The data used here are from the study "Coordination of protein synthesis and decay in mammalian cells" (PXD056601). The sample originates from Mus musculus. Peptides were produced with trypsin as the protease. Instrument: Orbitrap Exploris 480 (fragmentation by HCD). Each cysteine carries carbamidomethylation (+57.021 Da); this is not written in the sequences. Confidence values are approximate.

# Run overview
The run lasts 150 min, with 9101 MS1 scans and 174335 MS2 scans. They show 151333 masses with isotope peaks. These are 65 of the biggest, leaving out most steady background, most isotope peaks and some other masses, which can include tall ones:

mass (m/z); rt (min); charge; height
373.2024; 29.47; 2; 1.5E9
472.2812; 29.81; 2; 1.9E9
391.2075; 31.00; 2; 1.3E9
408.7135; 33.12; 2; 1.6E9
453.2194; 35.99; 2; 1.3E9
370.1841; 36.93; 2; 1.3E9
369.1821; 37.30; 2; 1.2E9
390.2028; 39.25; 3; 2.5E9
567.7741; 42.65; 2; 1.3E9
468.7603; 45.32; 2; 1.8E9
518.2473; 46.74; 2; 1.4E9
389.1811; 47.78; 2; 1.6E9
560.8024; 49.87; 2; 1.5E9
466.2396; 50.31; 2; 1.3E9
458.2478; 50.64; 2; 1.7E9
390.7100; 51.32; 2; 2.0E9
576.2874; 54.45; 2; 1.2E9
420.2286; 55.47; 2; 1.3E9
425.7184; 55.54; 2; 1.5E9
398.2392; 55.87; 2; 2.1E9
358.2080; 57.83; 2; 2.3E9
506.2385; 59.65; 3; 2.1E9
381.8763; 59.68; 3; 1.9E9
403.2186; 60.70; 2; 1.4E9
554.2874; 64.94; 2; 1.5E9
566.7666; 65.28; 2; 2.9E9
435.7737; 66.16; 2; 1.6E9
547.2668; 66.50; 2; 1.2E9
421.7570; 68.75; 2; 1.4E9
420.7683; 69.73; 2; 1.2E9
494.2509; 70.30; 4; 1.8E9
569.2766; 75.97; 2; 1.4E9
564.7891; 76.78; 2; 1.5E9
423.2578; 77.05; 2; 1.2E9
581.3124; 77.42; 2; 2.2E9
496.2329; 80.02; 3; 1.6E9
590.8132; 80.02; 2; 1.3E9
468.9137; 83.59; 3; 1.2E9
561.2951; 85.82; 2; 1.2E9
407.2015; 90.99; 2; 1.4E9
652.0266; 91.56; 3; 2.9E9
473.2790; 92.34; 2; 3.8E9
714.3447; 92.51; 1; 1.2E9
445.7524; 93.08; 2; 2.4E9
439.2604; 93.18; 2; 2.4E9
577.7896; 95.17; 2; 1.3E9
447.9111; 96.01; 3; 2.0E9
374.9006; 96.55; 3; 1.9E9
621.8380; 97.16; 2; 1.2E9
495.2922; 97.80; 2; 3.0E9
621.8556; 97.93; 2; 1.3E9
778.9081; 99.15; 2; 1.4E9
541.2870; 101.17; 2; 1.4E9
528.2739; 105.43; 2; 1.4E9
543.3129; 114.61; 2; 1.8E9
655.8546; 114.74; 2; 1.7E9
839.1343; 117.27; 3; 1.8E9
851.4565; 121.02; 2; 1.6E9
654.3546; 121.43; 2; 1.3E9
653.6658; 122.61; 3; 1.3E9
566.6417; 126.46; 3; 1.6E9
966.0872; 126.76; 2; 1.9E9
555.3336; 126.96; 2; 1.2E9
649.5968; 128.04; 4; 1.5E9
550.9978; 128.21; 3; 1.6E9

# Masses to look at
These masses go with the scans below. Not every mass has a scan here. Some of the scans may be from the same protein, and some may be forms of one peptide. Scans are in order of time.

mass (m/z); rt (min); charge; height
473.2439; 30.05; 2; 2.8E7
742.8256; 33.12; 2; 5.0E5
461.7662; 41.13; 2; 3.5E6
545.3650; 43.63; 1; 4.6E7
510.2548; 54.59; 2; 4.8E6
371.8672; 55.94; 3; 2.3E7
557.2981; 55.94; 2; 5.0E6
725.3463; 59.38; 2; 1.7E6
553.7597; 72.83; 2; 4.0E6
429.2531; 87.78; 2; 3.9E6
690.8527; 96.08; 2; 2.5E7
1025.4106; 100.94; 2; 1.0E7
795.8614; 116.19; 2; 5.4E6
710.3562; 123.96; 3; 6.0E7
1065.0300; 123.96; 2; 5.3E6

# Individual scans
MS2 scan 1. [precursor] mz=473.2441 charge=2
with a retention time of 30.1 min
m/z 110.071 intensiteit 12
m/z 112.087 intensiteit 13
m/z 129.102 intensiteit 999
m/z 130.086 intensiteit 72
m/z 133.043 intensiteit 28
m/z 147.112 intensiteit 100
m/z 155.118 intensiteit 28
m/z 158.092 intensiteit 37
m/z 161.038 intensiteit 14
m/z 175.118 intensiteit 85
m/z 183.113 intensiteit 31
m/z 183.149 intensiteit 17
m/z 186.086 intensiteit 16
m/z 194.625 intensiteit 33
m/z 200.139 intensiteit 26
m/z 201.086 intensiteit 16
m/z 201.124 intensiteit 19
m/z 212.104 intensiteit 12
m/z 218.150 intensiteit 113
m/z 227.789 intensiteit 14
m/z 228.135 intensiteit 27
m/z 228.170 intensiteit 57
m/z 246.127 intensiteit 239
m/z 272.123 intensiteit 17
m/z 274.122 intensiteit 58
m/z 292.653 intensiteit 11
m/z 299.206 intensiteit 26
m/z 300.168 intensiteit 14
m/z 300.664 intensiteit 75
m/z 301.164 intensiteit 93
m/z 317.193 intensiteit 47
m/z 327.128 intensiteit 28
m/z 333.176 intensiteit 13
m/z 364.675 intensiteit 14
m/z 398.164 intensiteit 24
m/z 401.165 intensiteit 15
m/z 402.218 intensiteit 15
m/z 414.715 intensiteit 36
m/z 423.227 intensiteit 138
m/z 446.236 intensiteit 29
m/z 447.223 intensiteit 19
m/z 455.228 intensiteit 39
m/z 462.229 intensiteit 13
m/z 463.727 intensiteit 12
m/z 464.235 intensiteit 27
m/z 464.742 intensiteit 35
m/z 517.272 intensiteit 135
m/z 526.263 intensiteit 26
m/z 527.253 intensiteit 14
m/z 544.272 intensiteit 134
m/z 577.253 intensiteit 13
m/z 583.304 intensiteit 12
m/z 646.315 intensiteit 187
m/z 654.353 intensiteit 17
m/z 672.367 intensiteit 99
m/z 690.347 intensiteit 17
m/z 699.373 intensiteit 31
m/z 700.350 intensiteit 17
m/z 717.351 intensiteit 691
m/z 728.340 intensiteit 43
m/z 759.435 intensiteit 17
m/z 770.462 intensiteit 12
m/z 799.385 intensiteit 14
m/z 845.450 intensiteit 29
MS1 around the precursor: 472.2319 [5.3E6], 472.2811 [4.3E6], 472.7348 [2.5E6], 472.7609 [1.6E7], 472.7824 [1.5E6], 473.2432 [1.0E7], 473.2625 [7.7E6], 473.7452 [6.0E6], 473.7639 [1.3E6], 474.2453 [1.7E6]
Peaks accounted for: y1 (147.112), y2 (218.150), y3 (333.176), y4 (447.223), y5 (544.272), y6 (672.367), b2 (274.122), b3 (402.218), b6 (728.340), b6^2 (364.675), b7 (799.385), y1-H2O (129.102), y1-NH3 (130.086), y2-H2O (200.139), y2-NH3 (201.124), y5-H2O (526.263), y5-NH3 (527.253), y6-H2O (654.353), a1 (133.043), a2 (246.127), parent-H2O^2 (464.235), PND internal (327.128), PNDA internal (398.164), KPND internal (455.228)
Sequence: CIKPNDAK [very strong, 99%]
Source protein: Unconventional myosin-Ic (Myo1c, Q9WTI7)
Further peaks fit a co-eluting peptide: VKAEAEAAR [z=2] - y1 (175.118), b2 (228.170), b3 (299.206), y3 (317.193), y4 (446.236), y5 (517.272), y6 (646.315), y7 (717.351), y8 (845.450)

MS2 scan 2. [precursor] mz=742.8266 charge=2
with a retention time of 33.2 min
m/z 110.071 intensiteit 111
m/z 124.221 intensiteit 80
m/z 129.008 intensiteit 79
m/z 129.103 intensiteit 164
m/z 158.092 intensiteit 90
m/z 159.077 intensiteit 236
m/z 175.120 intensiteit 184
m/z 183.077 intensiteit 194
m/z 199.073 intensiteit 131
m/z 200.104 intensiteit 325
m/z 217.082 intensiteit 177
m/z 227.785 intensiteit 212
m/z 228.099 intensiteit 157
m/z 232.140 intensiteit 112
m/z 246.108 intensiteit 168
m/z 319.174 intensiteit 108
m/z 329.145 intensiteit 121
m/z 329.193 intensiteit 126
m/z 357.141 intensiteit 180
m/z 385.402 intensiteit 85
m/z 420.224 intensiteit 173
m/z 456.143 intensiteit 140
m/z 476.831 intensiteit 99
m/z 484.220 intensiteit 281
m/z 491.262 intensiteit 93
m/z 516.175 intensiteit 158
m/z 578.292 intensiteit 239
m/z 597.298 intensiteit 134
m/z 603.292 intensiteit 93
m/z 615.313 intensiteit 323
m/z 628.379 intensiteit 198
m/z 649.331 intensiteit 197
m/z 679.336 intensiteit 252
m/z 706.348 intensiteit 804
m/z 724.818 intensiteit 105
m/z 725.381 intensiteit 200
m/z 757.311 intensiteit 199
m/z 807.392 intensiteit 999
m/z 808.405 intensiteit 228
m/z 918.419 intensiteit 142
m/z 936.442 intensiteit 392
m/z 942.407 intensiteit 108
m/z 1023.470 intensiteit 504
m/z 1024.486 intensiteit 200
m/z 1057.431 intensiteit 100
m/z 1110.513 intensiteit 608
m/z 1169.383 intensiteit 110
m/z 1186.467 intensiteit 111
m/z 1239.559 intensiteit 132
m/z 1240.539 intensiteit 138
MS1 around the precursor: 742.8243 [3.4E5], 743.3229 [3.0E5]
Peaks accounted for: y1 (175.120), y2 (232.140), y3 (319.174), y4 (420.224), y5 (491.262), y6 (578.292), y7 (649.331), y8 (706.348), y9 (807.392), y10 (936.442), y11 (1023.470), y12 (1110.513), y13 (1239.559), b2 (159.077), b3 (246.108), y1-NH3 (158.092), y10-H2O (918.419), b3-H2O (228.099), b4-H2O (357.141), SE-H2O internal (199.073), SE internal (217.082)
Sequence: TGSESSQ(deam)TGASATSGR [very strong, 99%]
Source protein: Eukaryotic translation initiation factor 4B (Eif4b, Q8BGD9)

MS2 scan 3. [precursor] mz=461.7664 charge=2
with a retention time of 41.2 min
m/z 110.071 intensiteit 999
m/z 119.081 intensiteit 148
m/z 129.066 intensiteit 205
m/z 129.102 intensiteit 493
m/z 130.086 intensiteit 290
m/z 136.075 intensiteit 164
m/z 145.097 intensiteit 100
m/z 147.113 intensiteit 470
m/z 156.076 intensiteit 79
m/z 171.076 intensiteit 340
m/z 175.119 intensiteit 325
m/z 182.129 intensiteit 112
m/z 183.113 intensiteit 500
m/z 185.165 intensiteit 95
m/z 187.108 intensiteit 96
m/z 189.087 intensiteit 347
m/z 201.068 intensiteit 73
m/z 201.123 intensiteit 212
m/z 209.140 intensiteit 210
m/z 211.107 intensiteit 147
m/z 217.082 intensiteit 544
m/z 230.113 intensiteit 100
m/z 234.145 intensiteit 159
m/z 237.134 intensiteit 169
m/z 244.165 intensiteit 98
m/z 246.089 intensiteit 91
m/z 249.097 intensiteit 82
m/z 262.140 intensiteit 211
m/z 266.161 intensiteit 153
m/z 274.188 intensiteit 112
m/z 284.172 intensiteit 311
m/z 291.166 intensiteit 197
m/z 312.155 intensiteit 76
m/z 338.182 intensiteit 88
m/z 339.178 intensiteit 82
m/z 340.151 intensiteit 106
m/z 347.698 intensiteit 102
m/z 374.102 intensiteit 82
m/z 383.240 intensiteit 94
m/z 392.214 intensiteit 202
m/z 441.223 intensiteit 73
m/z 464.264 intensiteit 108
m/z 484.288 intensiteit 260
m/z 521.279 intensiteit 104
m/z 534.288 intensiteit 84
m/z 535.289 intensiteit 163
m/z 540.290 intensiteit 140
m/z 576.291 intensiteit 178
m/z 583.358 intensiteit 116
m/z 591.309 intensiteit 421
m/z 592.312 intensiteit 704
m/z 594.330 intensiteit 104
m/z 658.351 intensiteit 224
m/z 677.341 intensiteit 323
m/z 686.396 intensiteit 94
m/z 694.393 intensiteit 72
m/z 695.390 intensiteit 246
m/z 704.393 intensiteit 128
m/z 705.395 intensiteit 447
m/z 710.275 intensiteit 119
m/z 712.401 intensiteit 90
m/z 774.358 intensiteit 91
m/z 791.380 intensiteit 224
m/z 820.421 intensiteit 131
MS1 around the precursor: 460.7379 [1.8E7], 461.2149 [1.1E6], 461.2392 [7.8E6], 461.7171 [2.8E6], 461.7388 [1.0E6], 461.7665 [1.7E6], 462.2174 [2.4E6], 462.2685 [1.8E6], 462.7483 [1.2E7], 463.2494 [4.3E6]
Peaks accounted for: y1 (147.113), y3 (383.240), y6 (686.396), b2 (237.134), b5 (540.290), b6 (677.341), b6^2 (339.178), y1-H2O (129.102), y1-NH3 (130.086), a2 (209.140), VFGH internal (441.223), immonium H (110.071)
Sequence: HVVFGHVK [strong, 95%]
Source protein: Peptidyl-prolyl cis-trans isomerase F, mitochondrial (Ppif, Q99KR7)
Further peaks fit a co-eluting peptide: TDLGAATGSK [z=2] - b2 (217.082), y2 (234.145), y3 (291.166), y4 (392.214), y6 (534.288), y7 (591.309), y8 (704.393), b9 (774.358)

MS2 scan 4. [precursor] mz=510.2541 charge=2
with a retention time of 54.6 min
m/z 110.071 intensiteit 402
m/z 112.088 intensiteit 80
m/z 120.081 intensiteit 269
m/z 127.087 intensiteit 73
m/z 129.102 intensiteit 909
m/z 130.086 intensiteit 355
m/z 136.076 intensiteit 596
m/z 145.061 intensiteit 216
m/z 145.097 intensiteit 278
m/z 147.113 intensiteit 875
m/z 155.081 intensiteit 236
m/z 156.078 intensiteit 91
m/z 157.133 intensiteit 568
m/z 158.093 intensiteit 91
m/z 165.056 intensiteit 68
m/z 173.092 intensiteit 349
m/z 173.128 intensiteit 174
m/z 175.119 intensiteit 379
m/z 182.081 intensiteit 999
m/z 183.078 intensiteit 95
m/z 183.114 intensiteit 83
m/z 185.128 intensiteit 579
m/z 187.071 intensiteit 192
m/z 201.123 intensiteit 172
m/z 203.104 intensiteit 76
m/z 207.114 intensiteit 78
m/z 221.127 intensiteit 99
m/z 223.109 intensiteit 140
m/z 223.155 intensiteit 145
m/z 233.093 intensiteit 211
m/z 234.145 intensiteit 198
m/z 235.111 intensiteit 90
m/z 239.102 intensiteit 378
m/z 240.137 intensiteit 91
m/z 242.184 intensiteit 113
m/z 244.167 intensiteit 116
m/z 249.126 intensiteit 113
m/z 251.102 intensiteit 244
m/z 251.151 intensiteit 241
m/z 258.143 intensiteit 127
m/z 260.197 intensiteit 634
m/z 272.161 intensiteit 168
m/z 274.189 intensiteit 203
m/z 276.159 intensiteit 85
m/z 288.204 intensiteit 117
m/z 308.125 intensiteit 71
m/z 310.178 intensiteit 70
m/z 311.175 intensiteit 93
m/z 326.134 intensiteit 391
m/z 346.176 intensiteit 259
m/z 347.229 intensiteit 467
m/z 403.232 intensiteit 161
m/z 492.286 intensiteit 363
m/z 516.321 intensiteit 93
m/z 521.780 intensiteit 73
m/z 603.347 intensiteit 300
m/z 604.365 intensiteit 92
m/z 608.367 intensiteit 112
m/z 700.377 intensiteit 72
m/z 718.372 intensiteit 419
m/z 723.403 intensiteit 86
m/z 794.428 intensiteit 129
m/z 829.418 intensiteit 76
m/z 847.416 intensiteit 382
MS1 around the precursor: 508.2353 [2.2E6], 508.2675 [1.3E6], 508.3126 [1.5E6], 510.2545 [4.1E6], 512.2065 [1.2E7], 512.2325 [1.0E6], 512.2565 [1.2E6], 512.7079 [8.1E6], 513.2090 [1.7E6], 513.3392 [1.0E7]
Peaks accounted for: y1 (175.119), y2 (274.189), y3 (403.232), y5 (603.347), y6 (718.372), y7 (847.416), b2 (173.092), y1-NH3 (158.093), b2-H2O (155.081), a2 (145.097), immonium R-NH3 (112.088)
Sequence: ATEDSLEVR [very strong, 99%]
Source protein: Unconventional myosin-Ic (Myo1c, Q9WTI7)

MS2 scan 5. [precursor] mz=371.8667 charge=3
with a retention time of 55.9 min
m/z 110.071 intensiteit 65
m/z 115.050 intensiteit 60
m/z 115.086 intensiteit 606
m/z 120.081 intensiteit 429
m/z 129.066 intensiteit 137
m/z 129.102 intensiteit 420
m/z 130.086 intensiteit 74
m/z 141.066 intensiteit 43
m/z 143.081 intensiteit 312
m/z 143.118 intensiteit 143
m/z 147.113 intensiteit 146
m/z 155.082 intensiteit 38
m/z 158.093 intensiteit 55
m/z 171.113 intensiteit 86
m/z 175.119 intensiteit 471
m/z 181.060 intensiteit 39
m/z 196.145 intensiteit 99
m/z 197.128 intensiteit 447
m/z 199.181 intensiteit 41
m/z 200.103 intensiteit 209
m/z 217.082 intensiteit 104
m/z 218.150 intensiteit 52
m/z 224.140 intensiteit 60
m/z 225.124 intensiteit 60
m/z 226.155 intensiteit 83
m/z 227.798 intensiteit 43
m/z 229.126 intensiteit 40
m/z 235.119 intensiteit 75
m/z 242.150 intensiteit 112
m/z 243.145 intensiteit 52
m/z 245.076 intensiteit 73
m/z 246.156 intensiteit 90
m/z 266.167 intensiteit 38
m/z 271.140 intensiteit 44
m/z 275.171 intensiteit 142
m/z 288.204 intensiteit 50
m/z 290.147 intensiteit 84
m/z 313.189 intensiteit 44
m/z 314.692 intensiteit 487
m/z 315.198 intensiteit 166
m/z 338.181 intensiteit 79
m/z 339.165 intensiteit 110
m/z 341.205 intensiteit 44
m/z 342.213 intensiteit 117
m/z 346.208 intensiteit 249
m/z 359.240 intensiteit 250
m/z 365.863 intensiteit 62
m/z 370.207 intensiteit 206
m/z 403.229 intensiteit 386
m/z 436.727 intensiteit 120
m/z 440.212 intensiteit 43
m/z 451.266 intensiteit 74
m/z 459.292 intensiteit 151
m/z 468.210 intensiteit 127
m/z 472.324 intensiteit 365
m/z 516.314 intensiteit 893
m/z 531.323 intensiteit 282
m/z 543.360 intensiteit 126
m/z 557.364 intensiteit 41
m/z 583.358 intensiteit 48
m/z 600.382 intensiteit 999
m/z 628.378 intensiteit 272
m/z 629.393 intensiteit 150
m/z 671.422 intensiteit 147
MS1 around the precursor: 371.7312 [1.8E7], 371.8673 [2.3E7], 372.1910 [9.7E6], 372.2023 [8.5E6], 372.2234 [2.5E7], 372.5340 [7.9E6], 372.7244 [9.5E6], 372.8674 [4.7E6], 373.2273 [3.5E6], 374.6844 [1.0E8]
Peaks accounted for: y1 (175.119), y2 (290.147), y3 (403.229), y4 (531.323), y4^2 (266.167), y5 (628.378), y5^2 (314.692), y7^2 (436.727), b2 (242.150), y1-NH3 (158.093), y6-H2O^2 (370.207), b2-H2O (224.140), b2-NH3 (225.124), b3-H2O (339.165), b4-H2O (468.210), parent-H2O^3 (365.863)
Sequence: QLDEPKLDR [very strong, 99%]
Source protein: Eukaryotic translation initiation factor 4B (Eif4b, Q8BGD9)
Further peaks fit a co-eluting peptide: GGLGLAGAK [z=2] - b2 (115.050), y1 (147.113), y2 (218.150), y3 (275.171), y4 (346.208), y5 (459.292), y6 (516.314), y7 (629.393)

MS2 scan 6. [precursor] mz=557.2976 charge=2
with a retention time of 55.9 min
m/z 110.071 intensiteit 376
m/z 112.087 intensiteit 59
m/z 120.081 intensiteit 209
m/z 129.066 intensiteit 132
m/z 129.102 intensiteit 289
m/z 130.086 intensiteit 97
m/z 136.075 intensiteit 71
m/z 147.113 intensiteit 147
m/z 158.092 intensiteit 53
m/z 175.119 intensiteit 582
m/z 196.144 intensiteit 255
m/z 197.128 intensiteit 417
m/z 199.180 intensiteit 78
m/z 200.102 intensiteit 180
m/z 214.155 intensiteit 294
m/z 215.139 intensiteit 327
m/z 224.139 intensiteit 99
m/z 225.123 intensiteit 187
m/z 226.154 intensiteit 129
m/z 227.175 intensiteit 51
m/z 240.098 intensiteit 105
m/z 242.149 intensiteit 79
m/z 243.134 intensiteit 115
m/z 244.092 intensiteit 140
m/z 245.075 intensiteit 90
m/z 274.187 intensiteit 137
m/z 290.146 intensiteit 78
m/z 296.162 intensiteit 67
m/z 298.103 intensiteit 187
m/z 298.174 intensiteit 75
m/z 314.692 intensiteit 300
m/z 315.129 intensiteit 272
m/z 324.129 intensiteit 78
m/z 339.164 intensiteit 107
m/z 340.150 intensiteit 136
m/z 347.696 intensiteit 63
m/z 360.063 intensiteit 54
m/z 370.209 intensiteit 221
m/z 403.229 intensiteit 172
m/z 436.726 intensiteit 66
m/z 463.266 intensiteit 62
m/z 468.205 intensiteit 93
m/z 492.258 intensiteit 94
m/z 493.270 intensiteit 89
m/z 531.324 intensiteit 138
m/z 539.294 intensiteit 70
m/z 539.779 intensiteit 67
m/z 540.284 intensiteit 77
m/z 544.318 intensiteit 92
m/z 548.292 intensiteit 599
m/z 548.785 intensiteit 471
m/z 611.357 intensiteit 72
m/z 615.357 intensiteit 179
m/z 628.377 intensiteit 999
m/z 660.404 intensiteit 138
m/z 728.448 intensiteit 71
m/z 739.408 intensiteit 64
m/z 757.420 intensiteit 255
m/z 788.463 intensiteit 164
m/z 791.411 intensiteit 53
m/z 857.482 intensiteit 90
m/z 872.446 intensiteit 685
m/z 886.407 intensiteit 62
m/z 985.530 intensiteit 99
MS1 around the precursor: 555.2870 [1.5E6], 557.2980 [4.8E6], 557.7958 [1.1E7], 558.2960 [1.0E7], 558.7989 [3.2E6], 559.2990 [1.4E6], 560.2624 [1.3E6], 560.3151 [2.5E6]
Same neutral mass as scan 5, in a different charge state and at about the same time. Recurring here: that scan's b2, y1, y2, y3, y4, y5, y5^2 and y7^2.
Peaks accounted for: y1 (175.119), y2 (290.146), y3 (403.229), y4 (531.324), y5 (628.377), y5^2 (314.692), y6 (757.420), y7 (872.446), y7^2 (436.726), y8 (985.530), y8^2 (493.270), b2 (242.149), y1-NH3 (158.092), y6-H2O (739.408), y6-H2O^2 (370.209), b2-H2O (224.139), b2-NH3 (225.123), b3-H2O (339.164), b3-NH3 (340.150), b4-H2O (468.205), a2 (214.155), parent-H2O^2 (548.292), parent-NH3^2 (548.785), PK internal (226.154), DE internal (245.075), immonium R-NH3 (112.087)
Sequence: QLDEPKLDR [very strong, 99%]
Source protein: Eukaryotic translation initiation factor 4B (Eif4b, Q8BGD9)

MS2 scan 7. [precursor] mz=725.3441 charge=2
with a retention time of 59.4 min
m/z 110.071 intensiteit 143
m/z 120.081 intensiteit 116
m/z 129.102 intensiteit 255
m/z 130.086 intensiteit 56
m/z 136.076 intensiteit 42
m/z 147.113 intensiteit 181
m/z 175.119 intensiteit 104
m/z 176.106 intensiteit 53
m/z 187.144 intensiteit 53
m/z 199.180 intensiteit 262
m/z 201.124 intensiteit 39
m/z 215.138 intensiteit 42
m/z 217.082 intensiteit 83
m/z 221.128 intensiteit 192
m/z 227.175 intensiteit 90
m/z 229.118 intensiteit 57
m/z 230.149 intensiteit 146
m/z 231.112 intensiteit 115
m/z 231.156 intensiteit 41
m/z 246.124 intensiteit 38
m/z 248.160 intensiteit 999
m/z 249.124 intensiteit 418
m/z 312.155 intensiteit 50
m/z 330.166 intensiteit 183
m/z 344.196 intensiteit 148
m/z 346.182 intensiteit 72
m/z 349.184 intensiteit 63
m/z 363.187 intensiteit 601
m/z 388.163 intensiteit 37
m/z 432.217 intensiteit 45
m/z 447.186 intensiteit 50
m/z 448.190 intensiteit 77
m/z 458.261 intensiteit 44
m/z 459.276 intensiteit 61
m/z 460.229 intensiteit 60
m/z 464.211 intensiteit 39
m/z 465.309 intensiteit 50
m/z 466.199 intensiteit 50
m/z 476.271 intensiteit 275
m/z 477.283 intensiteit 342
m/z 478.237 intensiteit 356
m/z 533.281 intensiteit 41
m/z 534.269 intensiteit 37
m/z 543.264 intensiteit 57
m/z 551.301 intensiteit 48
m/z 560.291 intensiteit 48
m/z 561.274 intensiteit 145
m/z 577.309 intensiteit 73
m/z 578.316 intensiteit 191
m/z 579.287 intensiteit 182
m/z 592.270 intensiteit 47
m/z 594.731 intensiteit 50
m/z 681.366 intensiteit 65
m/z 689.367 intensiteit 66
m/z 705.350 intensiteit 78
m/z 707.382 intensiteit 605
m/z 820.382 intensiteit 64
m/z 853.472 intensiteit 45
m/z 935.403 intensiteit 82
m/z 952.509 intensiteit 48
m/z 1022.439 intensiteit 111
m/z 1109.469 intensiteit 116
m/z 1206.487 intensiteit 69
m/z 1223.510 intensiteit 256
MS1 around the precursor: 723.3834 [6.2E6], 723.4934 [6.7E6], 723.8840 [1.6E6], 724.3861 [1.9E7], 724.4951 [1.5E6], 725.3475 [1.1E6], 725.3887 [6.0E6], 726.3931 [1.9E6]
Peaks accounted for: y1 (175.119), y3 (349.184), y4 (464.211), y5 (592.270), y6 (705.350), y7 (820.382), y8 (935.403), y9 (1022.439), y10 (1109.469), y11 (1223.510), b2 (227.175), y4-NH3 (447.186), y11-NH3 (1206.487), a2 (199.180)
Sequence: LINSSDDLQDSSR [very strong, 99%]
Source protein: Myotubularin-related protein 12 (Mtmr12, Q80TA6)

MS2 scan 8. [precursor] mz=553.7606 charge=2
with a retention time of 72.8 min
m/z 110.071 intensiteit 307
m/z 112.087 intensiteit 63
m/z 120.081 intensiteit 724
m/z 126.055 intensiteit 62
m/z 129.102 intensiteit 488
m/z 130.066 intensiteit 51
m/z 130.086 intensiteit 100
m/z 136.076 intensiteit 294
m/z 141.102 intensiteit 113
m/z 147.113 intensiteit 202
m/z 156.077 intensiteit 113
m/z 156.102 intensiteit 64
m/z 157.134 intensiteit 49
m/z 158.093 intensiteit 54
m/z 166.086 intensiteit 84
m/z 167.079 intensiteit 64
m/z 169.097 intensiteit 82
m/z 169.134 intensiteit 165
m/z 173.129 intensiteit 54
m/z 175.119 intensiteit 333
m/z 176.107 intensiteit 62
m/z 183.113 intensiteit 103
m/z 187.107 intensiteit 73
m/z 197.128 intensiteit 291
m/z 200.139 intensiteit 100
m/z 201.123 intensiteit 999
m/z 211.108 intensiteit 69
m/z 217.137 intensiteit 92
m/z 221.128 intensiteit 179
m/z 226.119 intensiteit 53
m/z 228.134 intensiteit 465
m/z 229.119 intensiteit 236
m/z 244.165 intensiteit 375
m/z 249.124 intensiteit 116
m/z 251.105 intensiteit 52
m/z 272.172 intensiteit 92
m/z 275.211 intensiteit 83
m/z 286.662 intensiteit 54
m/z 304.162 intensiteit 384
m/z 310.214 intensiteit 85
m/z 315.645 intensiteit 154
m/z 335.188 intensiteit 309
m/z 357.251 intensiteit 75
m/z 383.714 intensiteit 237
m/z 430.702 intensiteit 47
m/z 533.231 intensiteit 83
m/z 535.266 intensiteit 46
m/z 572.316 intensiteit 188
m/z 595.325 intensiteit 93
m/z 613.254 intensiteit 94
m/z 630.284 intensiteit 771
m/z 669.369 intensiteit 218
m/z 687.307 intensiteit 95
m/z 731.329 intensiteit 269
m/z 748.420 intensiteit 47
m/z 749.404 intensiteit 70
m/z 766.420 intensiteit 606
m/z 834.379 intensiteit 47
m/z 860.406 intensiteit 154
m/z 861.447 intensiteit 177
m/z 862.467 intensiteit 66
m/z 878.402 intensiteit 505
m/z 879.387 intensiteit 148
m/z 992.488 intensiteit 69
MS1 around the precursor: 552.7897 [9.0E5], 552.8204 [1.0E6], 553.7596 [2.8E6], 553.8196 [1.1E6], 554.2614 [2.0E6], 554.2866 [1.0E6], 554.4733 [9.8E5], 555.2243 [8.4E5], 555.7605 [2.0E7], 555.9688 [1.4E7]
Peaks accounted for: y1 (175.119), y2 (304.162), y4 (533.231), y5 (630.284), y5^2 (315.645), y6 (731.329), y7 (878.402), b2 (229.119), y1-NH3 (158.093), y5-NH3 (613.254), y7-H2O^2 (430.702), b2-H2O (211.108), a2 (201.123), FT-CO internal (221.128), FT internal (249.124), immonium R-NH3 (112.087), immonium F (120.081)
Sequence: DIFTPNDER [very strong, 99%]
Source protein: Exocyst complex component 1 (Exoc1, Q8R3S6)

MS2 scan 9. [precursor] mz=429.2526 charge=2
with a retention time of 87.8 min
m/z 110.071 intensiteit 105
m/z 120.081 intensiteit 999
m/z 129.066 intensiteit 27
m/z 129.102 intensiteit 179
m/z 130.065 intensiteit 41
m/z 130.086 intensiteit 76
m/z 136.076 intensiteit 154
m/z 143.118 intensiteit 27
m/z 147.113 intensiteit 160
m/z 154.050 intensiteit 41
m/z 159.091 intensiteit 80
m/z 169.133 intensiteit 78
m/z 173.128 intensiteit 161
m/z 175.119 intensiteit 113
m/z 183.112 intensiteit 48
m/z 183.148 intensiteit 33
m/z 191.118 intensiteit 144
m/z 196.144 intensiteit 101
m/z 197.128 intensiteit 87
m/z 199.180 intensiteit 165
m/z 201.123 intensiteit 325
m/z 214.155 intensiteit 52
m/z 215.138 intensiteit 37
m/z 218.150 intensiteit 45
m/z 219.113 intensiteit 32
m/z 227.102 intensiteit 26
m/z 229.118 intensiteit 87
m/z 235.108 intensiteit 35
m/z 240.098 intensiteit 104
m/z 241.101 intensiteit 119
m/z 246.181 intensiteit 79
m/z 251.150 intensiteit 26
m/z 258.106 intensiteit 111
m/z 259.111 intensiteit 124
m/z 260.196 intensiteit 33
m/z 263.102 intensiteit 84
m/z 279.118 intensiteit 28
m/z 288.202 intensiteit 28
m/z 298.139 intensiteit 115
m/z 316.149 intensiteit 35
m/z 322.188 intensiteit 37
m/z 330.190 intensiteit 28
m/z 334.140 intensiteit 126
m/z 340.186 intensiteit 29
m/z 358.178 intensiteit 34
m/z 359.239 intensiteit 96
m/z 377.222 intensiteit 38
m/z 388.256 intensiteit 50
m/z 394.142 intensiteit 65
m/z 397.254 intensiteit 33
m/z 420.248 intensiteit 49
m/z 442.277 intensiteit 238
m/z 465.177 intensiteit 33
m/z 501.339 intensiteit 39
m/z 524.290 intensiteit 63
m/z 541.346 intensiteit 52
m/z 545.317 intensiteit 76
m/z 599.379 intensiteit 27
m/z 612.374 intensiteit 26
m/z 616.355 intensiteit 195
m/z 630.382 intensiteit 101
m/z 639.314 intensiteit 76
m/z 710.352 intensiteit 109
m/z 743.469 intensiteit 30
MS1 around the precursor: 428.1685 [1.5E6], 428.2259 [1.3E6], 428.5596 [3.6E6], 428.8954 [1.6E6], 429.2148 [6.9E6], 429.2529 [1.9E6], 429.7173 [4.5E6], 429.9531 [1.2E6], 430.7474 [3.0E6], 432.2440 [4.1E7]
Peaks accounted for: y1 (175.119), y2 (288.202), y3 (359.239), y4 (545.317), y5 (616.355), a2 (214.155), parent-H2O^2 (420.248), immonium W (159.091)
Sequence: QIAWALR [strong, 90%]
Source protein: Exocyst complex component 1 (Exoc1, Q8R3S6)
Further peaks fit a co-eluting peptide: FADFMVK [z=2] - y1 (147.113), b2 (219.113), y2 (246.181), b3 (334.140), y3 (377.222), y4 (524.290), y5 (639.314), y6 (710.352)

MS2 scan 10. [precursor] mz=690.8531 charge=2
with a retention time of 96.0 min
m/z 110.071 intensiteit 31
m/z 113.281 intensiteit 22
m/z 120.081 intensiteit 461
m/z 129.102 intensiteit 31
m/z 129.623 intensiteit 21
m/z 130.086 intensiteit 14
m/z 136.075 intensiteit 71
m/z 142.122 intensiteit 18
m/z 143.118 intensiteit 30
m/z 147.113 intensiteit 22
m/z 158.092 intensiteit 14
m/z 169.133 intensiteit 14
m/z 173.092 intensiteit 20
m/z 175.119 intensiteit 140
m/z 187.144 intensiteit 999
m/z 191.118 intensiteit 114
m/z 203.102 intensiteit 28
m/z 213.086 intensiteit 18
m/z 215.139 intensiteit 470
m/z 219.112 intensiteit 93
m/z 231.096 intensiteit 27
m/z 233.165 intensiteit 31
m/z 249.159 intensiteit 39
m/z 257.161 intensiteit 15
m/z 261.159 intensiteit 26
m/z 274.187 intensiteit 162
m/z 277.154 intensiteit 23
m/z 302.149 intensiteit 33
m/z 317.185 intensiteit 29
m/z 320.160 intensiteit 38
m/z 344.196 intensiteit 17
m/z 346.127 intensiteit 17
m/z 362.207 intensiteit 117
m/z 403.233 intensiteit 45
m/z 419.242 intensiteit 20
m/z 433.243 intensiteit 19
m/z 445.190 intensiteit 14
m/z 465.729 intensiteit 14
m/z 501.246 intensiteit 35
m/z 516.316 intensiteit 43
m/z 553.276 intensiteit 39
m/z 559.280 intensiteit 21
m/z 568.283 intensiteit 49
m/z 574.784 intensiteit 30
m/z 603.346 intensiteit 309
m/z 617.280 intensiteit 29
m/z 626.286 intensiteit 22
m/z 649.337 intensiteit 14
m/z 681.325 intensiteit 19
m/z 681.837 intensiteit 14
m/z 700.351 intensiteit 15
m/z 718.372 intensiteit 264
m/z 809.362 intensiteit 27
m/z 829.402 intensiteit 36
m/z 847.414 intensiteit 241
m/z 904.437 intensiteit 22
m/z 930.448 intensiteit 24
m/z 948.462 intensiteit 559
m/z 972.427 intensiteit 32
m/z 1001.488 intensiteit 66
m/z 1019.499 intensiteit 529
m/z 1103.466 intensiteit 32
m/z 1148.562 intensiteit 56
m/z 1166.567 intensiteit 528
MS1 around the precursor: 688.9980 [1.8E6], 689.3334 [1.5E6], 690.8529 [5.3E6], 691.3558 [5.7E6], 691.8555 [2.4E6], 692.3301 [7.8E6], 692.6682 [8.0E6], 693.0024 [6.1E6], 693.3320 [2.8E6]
Compared with scan 4, the neutral mass is about 361.20 Da heavier. Shared peaks include that scan's y1, y2, y3, y5, y6 and y7.
Peaks accounted for: y1 (175.119), y2 (274.187), y3 (403.233), y4 (516.316), y5 (603.346), y6 (718.372), y7 (847.414), y8 (948.462), y9 (1019.499), y10 (1166.567), b2 (215.139), b3 (362.207), b4 (433.243), y1-NH3 (158.092), y2-NH3 (257.161), y7-H2O (829.402), y8-H2O (930.448), y8-H2O^2 (465.729), y9-H2O (1001.488), y9-H2O^2 (501.246), y10-H2O (1148.562), y10-H2O^2 (574.784), b3-H2O (344.196), a2 (187.144), AT internal (173.092), FA-CO internal (191.118), TE-CO internal (203.102), TE-H2O internal (213.086), FA internal (219.112), TE internal (231.096), LF-CO internal (233.165), LF internal (261.159), FAT-H2O internal (302.149), FAT internal (320.160), TED internal (346.127), EDSL internal (445.190), immonium F (120.081)
Sequence: TLFATEDSLEVR [very strong, 99%]
Source protein: Unconventional myosin-Ic (Myo1c, Q9WTI7)

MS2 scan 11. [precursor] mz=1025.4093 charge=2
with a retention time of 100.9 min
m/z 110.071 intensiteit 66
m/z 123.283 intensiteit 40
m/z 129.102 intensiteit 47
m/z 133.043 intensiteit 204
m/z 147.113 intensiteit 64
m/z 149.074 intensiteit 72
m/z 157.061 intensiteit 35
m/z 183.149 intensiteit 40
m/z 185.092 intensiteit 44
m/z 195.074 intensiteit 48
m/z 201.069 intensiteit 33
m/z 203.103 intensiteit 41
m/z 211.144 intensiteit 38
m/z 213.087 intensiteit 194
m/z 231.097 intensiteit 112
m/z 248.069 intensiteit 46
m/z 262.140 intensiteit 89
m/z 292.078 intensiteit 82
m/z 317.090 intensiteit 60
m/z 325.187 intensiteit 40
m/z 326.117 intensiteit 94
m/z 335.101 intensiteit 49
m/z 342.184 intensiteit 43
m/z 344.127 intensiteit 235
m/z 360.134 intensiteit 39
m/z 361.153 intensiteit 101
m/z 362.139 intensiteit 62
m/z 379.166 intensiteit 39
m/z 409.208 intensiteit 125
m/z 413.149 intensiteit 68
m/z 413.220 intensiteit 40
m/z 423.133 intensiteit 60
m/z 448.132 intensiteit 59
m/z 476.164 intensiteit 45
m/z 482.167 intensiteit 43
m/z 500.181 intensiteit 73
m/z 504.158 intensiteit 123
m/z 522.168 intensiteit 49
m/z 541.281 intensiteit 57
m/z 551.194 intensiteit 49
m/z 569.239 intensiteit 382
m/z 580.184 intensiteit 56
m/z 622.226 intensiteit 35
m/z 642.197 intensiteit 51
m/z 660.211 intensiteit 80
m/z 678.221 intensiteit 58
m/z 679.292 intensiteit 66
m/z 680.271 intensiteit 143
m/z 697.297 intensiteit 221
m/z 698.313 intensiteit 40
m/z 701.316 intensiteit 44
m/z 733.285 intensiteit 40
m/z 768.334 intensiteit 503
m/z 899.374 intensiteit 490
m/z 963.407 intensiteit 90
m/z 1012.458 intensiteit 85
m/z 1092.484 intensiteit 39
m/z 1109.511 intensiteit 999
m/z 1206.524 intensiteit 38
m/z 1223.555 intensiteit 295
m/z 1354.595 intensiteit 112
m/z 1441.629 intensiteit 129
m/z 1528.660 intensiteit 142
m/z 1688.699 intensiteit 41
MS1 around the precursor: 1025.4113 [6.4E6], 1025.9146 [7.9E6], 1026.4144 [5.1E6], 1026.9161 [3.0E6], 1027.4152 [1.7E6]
Peaks accounted for: y1 (147.113), y2 (262.140), y3 (409.208), y4 (569.239), y5 (697.297), y6 (768.334), y7 (899.374), y8 (1012.458), y9 (1109.511), y10 (1223.555), y11 (1354.595), y12 (1441.629), y13 (1528.660), y14 (1688.699), b2 (231.097), b3 (362.139), b4 (522.168), y1-H2O (129.102), y5-H2O (679.292), y5-NH3 (680.271), y9-NH3 (1092.484), y10-NH3 (1206.524), b2-H2O (213.087), b3-H2O (344.127), b4-H2O (504.158), b6-H2O (678.221), a2 (203.103), PI-CO internal (183.149), PI internal (211.144), CS internal (248.069), MC internal (292.078), CSS-H2O internal (317.090), NPI internal (325.187), CSS internal (335.101), PIM internal (342.184), AQC internal (360.134), PIMA internal (413.220), CFD internal (423.133), PIMAQ internal (541.281), QCFD internal (551.194), PIMAQC internal (701.316), immonium C(cam) (133.043)
Sequence: ETMCSSMNPIMAQCFDK [very strong, 99%]
Source protein: Unconventional myosin-Ic (Myo1c, Q9WTI7)

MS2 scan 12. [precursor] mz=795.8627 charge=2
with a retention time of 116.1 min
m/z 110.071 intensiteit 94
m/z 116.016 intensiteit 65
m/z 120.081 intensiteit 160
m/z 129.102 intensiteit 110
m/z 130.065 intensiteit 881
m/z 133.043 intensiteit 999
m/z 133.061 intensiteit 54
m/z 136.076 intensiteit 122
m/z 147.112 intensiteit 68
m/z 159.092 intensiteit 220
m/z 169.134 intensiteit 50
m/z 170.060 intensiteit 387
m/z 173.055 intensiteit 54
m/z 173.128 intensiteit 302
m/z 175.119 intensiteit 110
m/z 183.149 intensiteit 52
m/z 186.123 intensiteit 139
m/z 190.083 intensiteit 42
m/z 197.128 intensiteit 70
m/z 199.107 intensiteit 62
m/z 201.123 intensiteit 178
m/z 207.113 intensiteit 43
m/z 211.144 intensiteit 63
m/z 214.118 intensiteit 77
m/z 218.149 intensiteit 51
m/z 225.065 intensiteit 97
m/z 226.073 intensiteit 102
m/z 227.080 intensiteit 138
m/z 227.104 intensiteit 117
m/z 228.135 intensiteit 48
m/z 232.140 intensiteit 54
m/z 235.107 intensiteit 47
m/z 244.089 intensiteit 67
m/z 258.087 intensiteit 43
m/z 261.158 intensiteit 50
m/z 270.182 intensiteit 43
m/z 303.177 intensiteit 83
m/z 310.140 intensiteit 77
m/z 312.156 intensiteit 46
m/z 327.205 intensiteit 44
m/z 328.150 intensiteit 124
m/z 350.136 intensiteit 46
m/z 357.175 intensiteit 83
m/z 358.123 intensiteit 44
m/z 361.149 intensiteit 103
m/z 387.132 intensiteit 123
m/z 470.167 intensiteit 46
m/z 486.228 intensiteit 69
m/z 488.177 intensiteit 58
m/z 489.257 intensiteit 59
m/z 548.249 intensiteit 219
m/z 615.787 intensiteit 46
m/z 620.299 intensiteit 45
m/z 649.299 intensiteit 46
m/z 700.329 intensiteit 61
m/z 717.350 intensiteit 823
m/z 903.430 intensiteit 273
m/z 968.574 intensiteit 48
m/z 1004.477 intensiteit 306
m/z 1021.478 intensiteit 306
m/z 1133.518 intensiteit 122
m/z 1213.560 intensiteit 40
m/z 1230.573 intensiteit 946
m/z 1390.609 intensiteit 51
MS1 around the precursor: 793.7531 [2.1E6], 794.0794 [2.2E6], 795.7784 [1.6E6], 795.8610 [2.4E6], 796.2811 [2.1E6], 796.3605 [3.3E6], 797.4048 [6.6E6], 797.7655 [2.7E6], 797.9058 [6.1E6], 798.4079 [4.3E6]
Peaks accounted for: y1 (175.119), y2 (232.140), y3 (303.177), y4 (489.257), y5 (620.299), y6 (717.350), y7 (903.430), y8 (1004.477), y9 (1133.518), y10 (1230.573), y10^2 (615.787), y11 (1390.609), b2 (201.123), y6-NH3 (700.329), a2 (173.128), PET-H2O internal (310.140), PET internal (328.150), CPE internal (387.132), CPET internal (488.177), immonium C(cam) (133.043), immonium W (159.092)
Sequence: SLCPETWPMWAGR [very strong, 99%]
Source protein: Unconventional myosin-Ic (Myo1c, Q9WTI7)

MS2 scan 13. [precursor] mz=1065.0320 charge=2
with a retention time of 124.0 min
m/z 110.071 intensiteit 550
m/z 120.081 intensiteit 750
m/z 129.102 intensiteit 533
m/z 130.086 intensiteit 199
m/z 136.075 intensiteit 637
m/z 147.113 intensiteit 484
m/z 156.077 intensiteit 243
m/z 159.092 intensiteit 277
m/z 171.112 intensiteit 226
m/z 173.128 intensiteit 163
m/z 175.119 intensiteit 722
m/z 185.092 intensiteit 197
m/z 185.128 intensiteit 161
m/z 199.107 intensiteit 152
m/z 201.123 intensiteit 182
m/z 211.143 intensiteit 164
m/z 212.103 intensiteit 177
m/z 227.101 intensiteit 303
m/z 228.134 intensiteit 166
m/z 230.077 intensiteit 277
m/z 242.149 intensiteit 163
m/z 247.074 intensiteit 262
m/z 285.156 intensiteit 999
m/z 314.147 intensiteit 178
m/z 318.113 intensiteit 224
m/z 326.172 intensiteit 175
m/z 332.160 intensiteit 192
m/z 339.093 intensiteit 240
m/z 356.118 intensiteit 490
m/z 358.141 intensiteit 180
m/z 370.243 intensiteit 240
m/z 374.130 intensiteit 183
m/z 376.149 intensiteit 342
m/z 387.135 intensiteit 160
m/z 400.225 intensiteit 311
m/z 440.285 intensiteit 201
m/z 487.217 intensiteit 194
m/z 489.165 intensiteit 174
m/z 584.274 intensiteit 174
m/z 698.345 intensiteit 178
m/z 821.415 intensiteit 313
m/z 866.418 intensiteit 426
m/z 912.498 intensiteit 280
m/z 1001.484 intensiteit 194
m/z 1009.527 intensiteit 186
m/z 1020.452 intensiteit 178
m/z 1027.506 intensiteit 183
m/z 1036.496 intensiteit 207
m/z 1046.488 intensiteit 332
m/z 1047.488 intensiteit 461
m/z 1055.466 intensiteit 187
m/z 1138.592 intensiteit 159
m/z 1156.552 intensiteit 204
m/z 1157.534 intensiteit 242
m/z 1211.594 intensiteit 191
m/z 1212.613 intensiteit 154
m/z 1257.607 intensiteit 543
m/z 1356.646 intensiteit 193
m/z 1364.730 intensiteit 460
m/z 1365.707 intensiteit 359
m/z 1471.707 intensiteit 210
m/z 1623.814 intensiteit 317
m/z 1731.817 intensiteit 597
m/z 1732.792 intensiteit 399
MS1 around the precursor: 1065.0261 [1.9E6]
Peaks accounted for: y1 (175.119), y4 (584.274), y7 (912.498), y8 (1027.506), y9 (1156.552), y10 (1257.607), y12 (1471.707), y14 (1731.817), y14^2 (866.418), b2 (171.112), b3 (285.156), y8-H2O (1009.527), PYD internal (376.149), immonium F (120.081), immonium Y (136.075)
Sequence: LGNLPYDVTEDSIKDFFR [very strong, 99%]
Source protein: Eukaryotic translation initiation factor 4B (Eif4b, Q8BGD9)

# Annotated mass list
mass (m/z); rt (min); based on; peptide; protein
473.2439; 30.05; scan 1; CIKPNDAK; Myo1c
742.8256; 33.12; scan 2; TGSESSQ(deam)TGASATSGR; Eif4b
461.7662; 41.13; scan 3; HVVFGHVK; Ppif
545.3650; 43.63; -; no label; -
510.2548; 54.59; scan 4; ATEDSLEVR; Myo1c
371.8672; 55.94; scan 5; QLDEPKLDR; Eif4b
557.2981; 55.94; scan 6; QLDEPKLDR; Eif4b
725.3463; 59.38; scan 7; LINSSDDLQDSSR; Mtmr12
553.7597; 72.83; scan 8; DIFTPNDER; Exoc1
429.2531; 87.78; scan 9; QIAWALR; Exoc1
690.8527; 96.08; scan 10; TLFATEDSLEVR; Myo1c
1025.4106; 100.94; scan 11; ETMCSSMNPIMAQCFDK; Myo1c
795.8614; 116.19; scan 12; SLCPETWPMWAGR; Myo1c
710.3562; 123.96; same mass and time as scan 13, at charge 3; LGNLPYDVTEDSIKDFFR; Eif4b
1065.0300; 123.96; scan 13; LGNLPYDVTEDSIKDFFR; Eif4b

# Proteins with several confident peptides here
- Scans 1, 4, 10, 11 and 12: 5 peptides of Unconventional myosin-Ic (Myo1c, Q9WTI7). These scans cover residues 572-588, 625-632, 677-689 and 722-733 of its 1063 residues.
- Scans 2, 5, 6 and 13: 3 peptides of Eukaryotic translation initiation factor 4B (Eif4b, Q8BGD9). These scans cover residues 100-117, 390-398 and 420-435 of its 611 residues.
- Scans 8 and 9: 2 peptides of Exocyst complex component 1 (Exoc1, Q8R3S6). These scans cover residues 11-19 and 67-73 of its 894 residues.